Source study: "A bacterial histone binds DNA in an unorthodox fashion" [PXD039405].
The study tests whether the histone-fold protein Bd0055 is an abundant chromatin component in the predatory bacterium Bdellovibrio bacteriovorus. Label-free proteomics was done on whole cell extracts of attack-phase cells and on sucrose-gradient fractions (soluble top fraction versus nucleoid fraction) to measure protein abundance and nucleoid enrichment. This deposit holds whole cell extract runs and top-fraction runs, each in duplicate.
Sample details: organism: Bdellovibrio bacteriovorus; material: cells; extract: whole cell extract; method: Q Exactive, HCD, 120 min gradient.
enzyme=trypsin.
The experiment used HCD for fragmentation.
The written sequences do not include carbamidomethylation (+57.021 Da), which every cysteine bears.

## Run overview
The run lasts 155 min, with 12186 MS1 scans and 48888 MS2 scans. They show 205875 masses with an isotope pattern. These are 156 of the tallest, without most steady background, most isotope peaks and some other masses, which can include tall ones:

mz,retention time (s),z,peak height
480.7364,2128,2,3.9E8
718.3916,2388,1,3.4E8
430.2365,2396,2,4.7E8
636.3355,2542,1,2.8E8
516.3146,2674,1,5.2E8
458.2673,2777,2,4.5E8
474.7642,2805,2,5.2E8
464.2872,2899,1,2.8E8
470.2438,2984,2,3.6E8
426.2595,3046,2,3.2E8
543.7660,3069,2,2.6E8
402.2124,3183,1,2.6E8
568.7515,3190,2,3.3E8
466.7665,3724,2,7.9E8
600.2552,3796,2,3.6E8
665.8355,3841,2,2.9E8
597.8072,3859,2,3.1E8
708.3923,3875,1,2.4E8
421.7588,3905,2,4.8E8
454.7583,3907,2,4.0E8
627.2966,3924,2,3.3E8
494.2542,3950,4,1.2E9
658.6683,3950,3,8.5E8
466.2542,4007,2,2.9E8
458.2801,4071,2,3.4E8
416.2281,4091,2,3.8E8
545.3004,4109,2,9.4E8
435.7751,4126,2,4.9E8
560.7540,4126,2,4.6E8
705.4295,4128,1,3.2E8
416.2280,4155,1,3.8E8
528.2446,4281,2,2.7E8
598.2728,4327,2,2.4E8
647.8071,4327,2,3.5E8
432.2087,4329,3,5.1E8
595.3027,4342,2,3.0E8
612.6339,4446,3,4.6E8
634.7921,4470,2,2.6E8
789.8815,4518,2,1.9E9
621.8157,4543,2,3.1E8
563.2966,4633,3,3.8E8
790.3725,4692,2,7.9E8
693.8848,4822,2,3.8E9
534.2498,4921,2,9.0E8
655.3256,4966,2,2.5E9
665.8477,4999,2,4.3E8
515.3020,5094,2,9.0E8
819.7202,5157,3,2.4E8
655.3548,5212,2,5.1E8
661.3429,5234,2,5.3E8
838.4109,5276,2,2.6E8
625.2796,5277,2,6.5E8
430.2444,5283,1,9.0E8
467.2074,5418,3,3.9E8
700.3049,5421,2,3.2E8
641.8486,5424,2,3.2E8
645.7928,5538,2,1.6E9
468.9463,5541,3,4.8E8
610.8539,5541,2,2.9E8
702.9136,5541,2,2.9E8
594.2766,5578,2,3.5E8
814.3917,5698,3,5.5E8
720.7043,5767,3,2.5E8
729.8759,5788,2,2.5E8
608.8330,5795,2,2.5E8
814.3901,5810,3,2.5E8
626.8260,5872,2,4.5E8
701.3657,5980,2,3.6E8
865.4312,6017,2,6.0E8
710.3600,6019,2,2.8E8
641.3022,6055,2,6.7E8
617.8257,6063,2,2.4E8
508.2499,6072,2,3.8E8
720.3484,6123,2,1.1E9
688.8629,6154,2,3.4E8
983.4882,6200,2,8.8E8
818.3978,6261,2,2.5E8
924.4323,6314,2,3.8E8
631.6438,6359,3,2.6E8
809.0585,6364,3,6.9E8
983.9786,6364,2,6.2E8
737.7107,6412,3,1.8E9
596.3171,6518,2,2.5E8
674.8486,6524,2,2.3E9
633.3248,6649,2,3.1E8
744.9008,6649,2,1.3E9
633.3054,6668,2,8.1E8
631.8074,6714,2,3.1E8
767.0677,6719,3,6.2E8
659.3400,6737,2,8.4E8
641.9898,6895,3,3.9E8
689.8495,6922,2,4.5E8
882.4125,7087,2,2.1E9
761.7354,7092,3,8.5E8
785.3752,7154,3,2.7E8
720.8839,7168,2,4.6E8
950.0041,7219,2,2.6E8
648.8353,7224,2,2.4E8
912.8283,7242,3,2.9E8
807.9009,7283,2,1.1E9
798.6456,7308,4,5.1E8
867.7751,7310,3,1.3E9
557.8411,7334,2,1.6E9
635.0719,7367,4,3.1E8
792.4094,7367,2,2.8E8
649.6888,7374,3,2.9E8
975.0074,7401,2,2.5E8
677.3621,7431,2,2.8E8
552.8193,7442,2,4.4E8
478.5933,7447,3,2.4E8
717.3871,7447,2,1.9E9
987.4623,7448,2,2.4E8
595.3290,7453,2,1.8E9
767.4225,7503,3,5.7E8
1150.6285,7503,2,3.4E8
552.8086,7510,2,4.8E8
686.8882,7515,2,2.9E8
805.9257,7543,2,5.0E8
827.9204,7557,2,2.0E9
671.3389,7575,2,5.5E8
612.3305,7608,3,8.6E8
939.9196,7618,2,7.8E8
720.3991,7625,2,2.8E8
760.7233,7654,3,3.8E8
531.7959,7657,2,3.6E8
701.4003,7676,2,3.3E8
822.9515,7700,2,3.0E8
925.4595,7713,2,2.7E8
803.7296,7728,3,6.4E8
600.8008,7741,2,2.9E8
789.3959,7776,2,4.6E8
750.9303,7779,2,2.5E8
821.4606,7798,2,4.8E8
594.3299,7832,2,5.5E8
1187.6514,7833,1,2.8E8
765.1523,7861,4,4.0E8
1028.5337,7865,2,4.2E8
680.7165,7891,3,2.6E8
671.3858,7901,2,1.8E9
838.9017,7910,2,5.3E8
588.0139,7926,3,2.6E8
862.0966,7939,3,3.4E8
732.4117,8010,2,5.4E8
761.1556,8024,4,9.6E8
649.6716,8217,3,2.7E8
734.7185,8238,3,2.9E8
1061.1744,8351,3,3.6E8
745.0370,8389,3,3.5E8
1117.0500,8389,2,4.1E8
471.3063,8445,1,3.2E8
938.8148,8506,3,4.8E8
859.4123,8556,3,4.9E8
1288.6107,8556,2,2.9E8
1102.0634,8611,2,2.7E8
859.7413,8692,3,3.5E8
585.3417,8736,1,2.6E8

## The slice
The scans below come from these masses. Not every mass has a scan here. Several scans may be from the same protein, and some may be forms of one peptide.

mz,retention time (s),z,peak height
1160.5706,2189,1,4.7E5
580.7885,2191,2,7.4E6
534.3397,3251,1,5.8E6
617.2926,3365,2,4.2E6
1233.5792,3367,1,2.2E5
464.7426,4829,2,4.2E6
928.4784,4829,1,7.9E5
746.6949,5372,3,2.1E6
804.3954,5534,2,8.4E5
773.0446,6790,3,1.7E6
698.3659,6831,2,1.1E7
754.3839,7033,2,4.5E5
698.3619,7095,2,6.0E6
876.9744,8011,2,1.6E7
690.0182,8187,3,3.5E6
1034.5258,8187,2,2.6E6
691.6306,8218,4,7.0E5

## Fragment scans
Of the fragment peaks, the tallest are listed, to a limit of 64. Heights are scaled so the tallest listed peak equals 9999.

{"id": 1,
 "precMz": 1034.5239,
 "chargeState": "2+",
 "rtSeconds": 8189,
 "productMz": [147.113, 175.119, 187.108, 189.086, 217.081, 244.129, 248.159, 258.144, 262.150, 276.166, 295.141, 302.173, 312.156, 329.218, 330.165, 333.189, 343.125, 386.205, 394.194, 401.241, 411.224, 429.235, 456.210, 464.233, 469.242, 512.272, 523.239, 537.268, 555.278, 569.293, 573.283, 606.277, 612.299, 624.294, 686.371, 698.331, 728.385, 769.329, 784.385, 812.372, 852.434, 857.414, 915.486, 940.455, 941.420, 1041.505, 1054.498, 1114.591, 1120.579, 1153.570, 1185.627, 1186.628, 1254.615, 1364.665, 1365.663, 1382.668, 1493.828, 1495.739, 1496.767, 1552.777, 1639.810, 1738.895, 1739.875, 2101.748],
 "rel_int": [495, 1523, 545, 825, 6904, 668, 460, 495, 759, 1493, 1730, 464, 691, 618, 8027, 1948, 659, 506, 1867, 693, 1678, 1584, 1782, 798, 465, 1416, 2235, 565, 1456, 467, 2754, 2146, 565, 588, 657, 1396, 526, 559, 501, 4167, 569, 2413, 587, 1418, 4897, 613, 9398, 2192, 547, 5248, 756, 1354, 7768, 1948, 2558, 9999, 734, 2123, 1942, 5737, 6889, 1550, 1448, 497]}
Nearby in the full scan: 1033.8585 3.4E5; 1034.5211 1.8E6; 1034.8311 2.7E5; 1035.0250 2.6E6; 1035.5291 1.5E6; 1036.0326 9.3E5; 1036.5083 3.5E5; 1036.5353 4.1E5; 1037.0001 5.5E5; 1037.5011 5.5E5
Ranked matches:
1. SEIVSGIQTVLENSFMASR (confidence 0.99)
Source protein: Putative UDP-N-acetylglucosamine-2-epimerase NeuC (neuC, Q6MMF3)
Peak labels:
y1 175.119
internal VS 187.108
a2 189.086
b2 217.081
internal VSG 244.129
internal SGI 258.144
y2 262.150
a3 302.173
b3-H2O 312.156
b3 330.165
y3 333.189
internal SGIQ 386.205
a4 401.241
b4-H2O 411.224
b4 429.235
y4 464.233
b6-H2O 555.278
b6 573.283
b7 686.371
y6 698.331
y7 812.372
b9 915.486
y8 941.420
y9 1054.498
y10 1153.570
y11 1254.615
y12-H2O 1364.665
y12-NH3 1365.663
y12 1382.668
y13 1495.739
y14 1552.777
y15 1639.810
y16 1738.895

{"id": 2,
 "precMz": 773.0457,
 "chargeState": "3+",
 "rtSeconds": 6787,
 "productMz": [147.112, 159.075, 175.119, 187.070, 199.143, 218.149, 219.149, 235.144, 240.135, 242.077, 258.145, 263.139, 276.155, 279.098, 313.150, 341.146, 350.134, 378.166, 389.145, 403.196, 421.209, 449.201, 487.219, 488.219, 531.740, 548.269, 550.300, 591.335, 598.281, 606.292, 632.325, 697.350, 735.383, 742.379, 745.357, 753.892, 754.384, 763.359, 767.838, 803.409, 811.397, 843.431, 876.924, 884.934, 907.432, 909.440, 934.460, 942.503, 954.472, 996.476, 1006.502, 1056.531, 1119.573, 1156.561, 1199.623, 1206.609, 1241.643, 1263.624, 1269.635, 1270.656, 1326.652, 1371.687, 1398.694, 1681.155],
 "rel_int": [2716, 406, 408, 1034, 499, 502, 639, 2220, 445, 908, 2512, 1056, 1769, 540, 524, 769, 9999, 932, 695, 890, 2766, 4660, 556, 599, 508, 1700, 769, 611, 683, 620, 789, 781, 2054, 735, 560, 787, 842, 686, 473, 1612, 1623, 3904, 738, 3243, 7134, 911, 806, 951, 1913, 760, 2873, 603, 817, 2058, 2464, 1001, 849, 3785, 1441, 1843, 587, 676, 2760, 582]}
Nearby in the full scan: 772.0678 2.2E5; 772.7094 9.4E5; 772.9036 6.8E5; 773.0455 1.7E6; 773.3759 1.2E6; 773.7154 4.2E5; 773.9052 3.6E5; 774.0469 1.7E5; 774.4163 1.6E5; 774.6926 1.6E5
Ranked matches: none found

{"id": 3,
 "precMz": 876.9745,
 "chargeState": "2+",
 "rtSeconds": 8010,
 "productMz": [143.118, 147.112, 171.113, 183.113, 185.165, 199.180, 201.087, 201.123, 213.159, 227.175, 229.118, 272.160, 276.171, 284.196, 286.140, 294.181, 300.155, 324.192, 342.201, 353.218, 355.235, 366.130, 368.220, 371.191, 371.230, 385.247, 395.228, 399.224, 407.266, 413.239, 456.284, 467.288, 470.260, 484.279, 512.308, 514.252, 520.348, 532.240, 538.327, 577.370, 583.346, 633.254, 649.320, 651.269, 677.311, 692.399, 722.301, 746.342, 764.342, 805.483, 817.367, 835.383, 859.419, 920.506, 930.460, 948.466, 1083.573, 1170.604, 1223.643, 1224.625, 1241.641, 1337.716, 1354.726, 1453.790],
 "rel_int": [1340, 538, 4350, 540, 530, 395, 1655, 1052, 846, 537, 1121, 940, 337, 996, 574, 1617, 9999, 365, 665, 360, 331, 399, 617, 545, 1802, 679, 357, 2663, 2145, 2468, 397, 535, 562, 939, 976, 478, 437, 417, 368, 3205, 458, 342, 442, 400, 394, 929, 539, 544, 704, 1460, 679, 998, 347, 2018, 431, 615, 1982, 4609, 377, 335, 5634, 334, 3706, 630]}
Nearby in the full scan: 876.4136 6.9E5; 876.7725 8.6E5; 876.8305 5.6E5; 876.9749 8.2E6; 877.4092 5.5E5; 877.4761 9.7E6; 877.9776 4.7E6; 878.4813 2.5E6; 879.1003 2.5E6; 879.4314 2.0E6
Ranked matches:
1. VAEVLASYDLDGIIFK (confidence 0.99)
Source protein: Putative UDP-N-acetylglucosamine-2-epimerase NeuC (neuC, Q6MMF3)
Peak labels:
a2 143.118
y1 147.112
b2 171.113
internal VL-CO 185.165
internal II-CO 199.180
internal AE 201.087
internal EV-CO 201.123
internal VL 213.159
internal II 227.175
internal EV 229.118
a3 272.160
y2-H2O 276.171
internal VLA 284.196
internal LDG 286.140
y2 294.181
b3 300.155
internal EVL-H2O 324.192
internal EVL 342.201
internal SYD 366.130
a4 371.230
b4 399.224
y3 407.266
internal AEVL 413.239
b5 512.308
y4 520.348
y5 577.370
b6 583.346
y6 692.399
y7 805.483
y8 920.506
b9-H2O 930.460
b9 948.466
y9 1083.573
y10 1170.604
y11-NH3 1224.625
y11 1241.641
y12 1354.726
y13 1453.790

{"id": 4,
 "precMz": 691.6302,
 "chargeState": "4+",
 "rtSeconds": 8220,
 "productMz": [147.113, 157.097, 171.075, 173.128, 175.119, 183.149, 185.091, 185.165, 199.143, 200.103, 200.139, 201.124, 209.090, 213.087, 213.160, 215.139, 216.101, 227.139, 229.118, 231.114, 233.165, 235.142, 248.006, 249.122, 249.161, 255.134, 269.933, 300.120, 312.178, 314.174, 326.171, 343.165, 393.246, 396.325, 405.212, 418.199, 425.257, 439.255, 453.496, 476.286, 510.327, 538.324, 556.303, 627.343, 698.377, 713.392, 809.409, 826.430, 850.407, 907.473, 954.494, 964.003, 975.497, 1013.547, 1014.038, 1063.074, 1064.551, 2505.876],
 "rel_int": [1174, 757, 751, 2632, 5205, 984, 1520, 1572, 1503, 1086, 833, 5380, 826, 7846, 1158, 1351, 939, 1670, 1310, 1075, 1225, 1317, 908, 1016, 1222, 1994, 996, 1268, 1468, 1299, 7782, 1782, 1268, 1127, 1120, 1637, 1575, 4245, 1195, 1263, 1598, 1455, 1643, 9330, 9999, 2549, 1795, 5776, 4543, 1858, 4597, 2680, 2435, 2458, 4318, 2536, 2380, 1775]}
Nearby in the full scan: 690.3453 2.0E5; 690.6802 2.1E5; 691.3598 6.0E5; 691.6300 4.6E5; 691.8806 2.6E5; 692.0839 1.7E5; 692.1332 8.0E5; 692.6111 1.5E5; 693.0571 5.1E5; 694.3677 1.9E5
Ranked matches:
1. LSPDLLVVLGDRFEALAGAQAAMIHR (confidence 0.99)
Source protein: Putative UDP-N-acetylglucosamine-2-epimerase NeuC (neuC, Q6MMF3)
Peak labels:
internal SP-CO 157.097
a2 173.128
y1 175.119
internal SP 185.091
internal LV-CO 185.165
internal VV 199.143
internal AQ 200.103
b2 201.124
internal PD 213.087
internal LV 213.160
internal DL 229.118
internal SPD 300.120
y2 312.178
y5++ 314.174
internal PDL 326.171
y7-NH3++ 405.212
y3 425.257
internal PDLL 439.255
internal PDLLV 538.324
y4 556.303
y5 627.343
y6 698.377
y7-NH3 809.409
y7 826.430
y9 954.494
y18++ 964.003
y19++ 1013.547
y20++ 1063.074

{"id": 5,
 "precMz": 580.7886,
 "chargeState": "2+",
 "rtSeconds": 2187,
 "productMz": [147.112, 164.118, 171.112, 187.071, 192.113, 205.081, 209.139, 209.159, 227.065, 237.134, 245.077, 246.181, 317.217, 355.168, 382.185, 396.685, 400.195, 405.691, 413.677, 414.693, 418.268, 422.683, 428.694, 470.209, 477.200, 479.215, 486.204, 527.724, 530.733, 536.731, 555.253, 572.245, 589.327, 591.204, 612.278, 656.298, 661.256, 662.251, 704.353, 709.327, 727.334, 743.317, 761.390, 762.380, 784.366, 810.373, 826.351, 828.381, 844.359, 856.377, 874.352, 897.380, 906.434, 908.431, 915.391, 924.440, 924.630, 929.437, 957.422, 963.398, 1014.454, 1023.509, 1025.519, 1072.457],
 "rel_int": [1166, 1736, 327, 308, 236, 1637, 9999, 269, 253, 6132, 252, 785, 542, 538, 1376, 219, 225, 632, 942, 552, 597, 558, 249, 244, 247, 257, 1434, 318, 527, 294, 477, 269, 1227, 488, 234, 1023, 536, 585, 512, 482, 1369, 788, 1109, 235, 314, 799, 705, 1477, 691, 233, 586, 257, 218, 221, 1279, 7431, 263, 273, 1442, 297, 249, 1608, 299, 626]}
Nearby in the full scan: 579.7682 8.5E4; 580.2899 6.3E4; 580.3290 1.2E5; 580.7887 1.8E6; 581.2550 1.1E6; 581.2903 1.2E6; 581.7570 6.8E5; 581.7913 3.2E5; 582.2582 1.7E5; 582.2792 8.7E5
Ranked matches:
1. HVYGDGNTAVK (confidence 0.99)
Source protein: Putative UDP-N-acetylglucosamine-2-epimerase NeuC (neuC, Q6MMF3)
Peak labels:
y1 147.112
internal AV 171.112
a2 209.139
b2 237.134
y2 246.181
y3 317.217
b3-H2O 382.185
b3 400.195
b8-H2O++ 413.677
y4 418.268
b8++ 422.683
b5 572.245
y6 589.327
y7 704.353
b7 743.317
y8 761.390
b8-H2O 826.351
b8 844.359
b9-H2O 897.380
y9-H2O 906.434
b9 915.391
y9 924.440
b10 1014.454
y10 1023.509

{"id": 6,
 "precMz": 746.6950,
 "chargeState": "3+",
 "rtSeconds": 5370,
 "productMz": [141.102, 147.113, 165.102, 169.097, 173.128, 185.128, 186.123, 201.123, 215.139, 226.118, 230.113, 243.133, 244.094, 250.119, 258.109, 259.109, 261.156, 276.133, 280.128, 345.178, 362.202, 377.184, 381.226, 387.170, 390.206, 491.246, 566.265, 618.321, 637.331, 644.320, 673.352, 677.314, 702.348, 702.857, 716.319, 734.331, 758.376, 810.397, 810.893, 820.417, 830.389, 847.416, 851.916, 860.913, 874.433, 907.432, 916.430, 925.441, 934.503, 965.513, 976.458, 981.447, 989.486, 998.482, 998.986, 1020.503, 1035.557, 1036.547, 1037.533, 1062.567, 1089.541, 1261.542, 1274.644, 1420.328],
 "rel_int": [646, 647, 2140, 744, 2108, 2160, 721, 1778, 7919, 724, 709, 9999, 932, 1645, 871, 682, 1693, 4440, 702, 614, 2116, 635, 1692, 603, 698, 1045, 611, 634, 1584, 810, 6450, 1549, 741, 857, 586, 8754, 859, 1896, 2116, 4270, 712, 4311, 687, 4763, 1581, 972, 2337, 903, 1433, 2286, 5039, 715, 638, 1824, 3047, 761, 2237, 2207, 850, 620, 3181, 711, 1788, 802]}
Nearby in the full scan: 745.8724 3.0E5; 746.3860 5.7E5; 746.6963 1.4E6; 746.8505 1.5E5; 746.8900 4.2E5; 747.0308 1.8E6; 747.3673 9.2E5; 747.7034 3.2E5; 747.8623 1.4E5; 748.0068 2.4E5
Ranked matches: unidentified

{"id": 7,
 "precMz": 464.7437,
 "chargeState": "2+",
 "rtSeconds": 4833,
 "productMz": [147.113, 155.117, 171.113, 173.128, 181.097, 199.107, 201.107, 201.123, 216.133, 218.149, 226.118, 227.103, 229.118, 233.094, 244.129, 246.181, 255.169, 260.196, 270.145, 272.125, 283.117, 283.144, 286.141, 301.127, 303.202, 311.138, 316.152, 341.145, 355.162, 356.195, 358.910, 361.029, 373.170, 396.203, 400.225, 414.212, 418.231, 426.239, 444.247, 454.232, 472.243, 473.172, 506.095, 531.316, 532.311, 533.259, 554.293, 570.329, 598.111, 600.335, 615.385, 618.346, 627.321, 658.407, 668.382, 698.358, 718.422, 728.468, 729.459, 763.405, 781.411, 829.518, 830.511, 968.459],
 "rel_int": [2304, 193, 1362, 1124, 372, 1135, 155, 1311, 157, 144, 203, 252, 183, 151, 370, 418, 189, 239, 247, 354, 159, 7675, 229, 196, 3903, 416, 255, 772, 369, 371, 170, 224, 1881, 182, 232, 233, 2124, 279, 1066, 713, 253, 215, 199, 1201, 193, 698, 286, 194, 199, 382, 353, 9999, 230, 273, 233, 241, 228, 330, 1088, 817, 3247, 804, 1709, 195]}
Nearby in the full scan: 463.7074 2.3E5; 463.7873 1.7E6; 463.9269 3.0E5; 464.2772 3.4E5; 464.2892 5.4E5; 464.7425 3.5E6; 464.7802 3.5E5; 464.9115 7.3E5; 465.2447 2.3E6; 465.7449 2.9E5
Ranked matches:
1. FYSIDGVK (confidence 0.99)
Source protein: Putative UDP-N-acetylglucosamine-2-epimerase NeuC (neuC, Q6MMF3)
Peak labels:
y1 147.113
internal SI-CO 173.128
y4-NH3++ 201.107
internal SI 201.123
internal ID 229.118
y2 246.181
internal DGV 272.125
a2 283.144
internal IDG 286.141
y3 303.202
b2 311.138
internal SID 316.152
internal SIDG 373.170
y4-H2O 400.225
y4 418.231
y5 531.316
y6-H2O 600.335
y6 618.346
y7-H2O 763.405
y7 781.411

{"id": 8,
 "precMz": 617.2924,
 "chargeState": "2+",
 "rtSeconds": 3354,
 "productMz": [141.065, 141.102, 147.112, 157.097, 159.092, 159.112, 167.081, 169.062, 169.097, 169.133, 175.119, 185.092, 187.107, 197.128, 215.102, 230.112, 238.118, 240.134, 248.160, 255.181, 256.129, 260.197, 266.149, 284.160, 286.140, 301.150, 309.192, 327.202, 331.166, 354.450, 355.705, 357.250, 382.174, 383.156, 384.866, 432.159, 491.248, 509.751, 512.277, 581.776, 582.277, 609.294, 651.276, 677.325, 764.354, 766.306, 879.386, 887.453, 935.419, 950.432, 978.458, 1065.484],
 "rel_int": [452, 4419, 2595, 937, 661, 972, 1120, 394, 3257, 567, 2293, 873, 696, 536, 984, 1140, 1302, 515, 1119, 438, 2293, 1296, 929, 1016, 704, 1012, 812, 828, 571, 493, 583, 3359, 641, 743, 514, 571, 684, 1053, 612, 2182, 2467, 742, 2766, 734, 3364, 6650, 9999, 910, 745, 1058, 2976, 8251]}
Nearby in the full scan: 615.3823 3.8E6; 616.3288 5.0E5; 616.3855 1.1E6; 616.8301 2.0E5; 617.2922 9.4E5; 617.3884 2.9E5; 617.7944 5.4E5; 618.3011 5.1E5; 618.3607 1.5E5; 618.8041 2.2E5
Ranked matches:
1. APSVLDCNETK (confidence 0.99)
Source protein: Putative UDP-N-acetylglucosamine-2-epimerase NeuC (neuC, Q6MMF3)
Peak labels:
a2 141.102
y1 147.112
internal PS-CO 157.097
internal SV-CO 159.112
internal PS-H2O 167.081
b2 169.097
internal PS 185.092
internal SV 187.107
b3-H2O 238.118
y2 248.160
b3 256.129
internal PSV-H2O 266.149
internal PSV 284.160
y4 491.248
y10++ 581.776
y10++ isotope 582.277
y5 651.276
y6 766.306
y7 879.386
y8 978.458
y9 1065.484

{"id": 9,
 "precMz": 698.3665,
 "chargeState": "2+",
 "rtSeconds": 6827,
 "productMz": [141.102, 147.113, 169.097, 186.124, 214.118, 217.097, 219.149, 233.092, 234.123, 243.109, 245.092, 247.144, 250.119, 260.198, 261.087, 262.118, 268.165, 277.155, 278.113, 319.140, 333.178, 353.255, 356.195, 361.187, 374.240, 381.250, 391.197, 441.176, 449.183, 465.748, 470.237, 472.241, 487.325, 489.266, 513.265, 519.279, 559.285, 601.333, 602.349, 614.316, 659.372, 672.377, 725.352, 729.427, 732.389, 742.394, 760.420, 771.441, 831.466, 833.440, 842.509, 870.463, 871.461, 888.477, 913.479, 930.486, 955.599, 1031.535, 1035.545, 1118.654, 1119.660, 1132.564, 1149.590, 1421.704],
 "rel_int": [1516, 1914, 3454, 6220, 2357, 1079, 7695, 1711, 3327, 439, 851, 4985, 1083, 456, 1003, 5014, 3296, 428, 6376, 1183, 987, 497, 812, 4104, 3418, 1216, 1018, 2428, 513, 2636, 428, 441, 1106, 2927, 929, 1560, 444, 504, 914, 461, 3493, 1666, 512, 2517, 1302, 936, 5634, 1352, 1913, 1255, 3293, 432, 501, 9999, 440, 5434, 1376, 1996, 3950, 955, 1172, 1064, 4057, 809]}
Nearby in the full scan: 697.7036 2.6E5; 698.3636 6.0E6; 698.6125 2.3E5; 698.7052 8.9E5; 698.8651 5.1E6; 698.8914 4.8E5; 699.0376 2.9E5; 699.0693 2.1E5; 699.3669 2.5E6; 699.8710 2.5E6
Ranked matches:
1. VFNFGATGIDNIK (confidence 0.99)
Source protein: Putative UDP-N-acetylglucosamine-2-epimerase NeuC (neuC, Q6MMF3)
Peak labels:
y1 147.113
a2 219.149
internal FN-CO 234.123
b2 247.144
y2 260.198
internal FN 262.118
internal NFG 319.140
b3 361.187
y3 374.240
y4-NH3 472.241
y4 489.266
y5 602.349
y6 659.372
y7 760.420
y9-H2O 870.463
y9 888.477
y10 1035.545
y11-NH3 1132.564
y11 1149.590
Probable co-eluting peptide: YNYLINQLNIK (2+, m/z 698.38): b2 278.113, b3 441.176, y4 487.325, y6 729.427, y7 842.509, y8 955.599, y9 1118.654

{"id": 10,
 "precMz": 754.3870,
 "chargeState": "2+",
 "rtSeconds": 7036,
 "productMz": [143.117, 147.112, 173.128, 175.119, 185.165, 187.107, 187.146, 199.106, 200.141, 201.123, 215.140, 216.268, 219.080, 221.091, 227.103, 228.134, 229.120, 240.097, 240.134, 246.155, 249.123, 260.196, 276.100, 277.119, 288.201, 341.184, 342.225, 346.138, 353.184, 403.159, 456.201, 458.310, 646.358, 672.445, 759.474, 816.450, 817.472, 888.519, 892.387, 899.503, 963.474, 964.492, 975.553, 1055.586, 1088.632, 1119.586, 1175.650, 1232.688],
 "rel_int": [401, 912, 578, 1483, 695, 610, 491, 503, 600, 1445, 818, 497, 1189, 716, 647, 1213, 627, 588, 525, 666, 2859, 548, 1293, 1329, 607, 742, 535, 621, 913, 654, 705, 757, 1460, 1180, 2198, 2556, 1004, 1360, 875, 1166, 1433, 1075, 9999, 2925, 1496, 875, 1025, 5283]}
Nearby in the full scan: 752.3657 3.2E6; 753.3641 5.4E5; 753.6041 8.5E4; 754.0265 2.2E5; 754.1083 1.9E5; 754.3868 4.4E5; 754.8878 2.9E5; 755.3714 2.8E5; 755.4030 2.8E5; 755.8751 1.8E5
Ranked matches:
1. SMGLGVM(ox)GISEALAR (confidence 0.99)
Source protein: Putative UDP-N-acetylglucosamine-2-epimerase NeuC (neuC, Q6MMF3)
Peak labels:
y1 175.119
b2 219.080
internal GLG 228.134
y2 246.155
b3 276.100
y6 646.358
y8 816.450
y9 963.474
y11-CH4SO 1055.586
y11 1119.586
y12 1232.688

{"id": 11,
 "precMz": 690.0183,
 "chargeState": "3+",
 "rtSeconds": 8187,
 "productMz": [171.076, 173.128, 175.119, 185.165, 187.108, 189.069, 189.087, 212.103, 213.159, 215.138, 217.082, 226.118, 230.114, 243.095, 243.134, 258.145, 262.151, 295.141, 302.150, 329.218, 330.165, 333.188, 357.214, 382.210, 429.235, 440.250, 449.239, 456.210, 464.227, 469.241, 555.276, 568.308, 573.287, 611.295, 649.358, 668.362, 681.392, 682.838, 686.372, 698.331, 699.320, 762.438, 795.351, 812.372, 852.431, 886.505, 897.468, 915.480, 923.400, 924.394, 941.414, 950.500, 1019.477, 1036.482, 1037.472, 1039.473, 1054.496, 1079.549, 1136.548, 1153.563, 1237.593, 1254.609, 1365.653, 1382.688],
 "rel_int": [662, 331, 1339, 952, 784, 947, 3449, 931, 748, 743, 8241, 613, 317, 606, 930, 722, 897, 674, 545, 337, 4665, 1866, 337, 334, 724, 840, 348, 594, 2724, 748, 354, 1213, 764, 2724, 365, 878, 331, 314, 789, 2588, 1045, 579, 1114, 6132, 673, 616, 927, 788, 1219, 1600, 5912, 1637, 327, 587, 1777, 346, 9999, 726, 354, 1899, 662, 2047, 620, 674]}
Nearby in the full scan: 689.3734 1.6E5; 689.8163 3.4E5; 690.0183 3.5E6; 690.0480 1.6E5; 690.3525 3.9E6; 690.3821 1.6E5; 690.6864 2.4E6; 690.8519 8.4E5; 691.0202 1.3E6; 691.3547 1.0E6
Same neutral mass as scan 1, at another charge and at about the same time. Shared peaks include that scan's y3, y4, y6, y7, y8, y9, y10 and y11.
Ranked matches:
1. SEIVSGIQTVLENSFMASR (confidence 0.99)
Source protein: Putative UDP-N-acetylglucosamine-2-epimerase NeuC (neuC, Q6MMF3)
Peak labels:
y1 175.119
internal IV-CO 185.165
internal VS 187.108
a2 189.087
internal QT-H2O 212.103
internal IV 213.159
internal EI-CO 215.138
b2 217.082
internal QT 230.114
internal EI 243.134
internal SGI 258.145
y2 262.151
b3 330.165
y3 333.188
internal IVSG 357.214
b4 429.235
y4 464.227
b6-H2O 555.276
b6 573.287
y5 611.295
b7-H2O 668.362
y12-H2O++ 682.838
b7 686.372
y6 698.331
y7-NH3 795.351
y7 812.372
b9-H2O 897.468
b9 915.480
y8-H2O 923.400
y8-NH3 924.394
y8 941.414
y9-H2O 1036.482
y9-NH3 1037.472
y9 1054.496
y10-NH3 1136.548
y10 1153.563
y11-NH3 1237.593
y11 1254.609
y12-NH3 1365.653

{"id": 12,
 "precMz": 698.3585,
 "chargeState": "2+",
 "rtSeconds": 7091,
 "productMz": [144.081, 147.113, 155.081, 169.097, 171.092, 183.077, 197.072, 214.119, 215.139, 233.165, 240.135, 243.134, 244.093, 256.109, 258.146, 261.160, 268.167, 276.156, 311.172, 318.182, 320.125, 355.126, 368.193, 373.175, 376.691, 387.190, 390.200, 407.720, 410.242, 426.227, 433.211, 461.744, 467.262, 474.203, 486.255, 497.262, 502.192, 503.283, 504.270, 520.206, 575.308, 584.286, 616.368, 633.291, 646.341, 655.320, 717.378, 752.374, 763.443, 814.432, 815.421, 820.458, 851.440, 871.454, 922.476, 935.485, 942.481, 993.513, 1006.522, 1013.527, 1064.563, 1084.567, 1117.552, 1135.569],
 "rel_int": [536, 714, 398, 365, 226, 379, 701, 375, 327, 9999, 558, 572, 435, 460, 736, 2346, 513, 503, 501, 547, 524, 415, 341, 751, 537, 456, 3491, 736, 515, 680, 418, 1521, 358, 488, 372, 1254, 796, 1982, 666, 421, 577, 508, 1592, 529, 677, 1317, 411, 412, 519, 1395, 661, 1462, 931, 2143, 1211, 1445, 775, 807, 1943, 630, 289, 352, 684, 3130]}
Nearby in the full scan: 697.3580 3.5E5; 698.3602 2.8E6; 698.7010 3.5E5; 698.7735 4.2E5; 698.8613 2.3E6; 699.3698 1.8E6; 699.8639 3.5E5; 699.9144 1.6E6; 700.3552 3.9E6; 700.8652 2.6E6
Ranked matches:
1. FIEADGFLINEK (confidence 0.99)
Source protein: Putative UDP-N-acetylglucosamine-2-epimerase NeuC (neuC, Q6MMF3)
Peak labels:
y1 147.113
internal IE-CO 215.139
a2 233.165
internal IE 243.134
internal NE 244.093
y2-H2O 258.146
b2 261.160
y2 276.156
internal GFL 318.182
internal DGF 320.125
y3-NH3 373.175
b3 390.200
internal DGFL 433.211
y4-NH3 486.255
y4 503.283
y5 616.368
b6 633.291
y6 763.443
y7 820.458
y8 935.485
b9 1006.522
y10-H2O 1117.552
y10 1135.569

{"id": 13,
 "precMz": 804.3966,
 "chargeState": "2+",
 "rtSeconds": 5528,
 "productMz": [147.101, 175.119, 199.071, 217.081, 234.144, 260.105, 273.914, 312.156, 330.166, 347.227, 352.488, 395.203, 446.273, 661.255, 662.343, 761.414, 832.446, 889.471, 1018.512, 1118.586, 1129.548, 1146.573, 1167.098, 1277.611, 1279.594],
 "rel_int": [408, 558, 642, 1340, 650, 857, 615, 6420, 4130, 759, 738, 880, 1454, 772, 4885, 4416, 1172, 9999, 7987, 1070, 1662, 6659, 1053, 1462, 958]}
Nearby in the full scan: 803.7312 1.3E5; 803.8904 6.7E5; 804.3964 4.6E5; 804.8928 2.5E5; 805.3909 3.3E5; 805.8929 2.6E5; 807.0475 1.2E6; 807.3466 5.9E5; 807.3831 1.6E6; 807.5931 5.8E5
Ranked matches:
1. DTLMQEGAVSETVAR selected as M+1 (confidence 0.90)
Source protein: CinA-like protein (che, Q6MQF8)
Peak labels:
y1 175.119
b2-H2O 199.071
b2 217.081
internal MQ 260.105
b3-H2O 312.156
b3 330.166
y4 446.273
y6 662.343
y7 761.414
y8 832.446
y9 889.471
y10 1018.512
y11-NH3 1129.548
y11 1146.573
y12 1277.611

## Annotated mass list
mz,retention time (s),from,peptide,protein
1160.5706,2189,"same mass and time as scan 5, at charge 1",HVYGDGNTAVK,neuC
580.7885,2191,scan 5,HVYGDGNTAVK,neuC
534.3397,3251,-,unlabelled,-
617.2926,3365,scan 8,APSVLDCNETK,neuC
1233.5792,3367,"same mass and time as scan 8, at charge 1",APSVLDCNETK,neuC
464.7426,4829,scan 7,FYSIDGVK,neuC
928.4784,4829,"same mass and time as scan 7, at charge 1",FYSIDGVK,neuC
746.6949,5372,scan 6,unlabelled,-
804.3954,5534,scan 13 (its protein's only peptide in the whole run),DTLMQEGAVSETVAR selected as M+1,che (rests on one peptide)
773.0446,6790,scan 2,unlabelled,-
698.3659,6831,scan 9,VFNFGATGIDNIK,neuC
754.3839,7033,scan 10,SMGLGVM(ox)GISEALAR,neuC
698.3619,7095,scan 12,FIEADGFLINEK,neuC
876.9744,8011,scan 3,VAEVLASYDLDGIIFK,neuC
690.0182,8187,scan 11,SEIVSGIQTVLENSFMASR,neuC
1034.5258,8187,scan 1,SEIVSGIQTVLENSFMASR,neuC
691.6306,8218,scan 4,LSPDLLVVLGDRFEALAGAQAAMIHR,neuC

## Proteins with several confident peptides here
- Scans 1, 3, 4, 5, 7, 8, 9, 10, 11 and 12: 9 peptides of Putative UDP-N-acetylglucosamine-2-epimerase NeuC (neuC, Q6MMF3). These scans cover residues 52-63, 79-119, 171-183, 322-351, 355-381 and 383-390 of its 390 residues.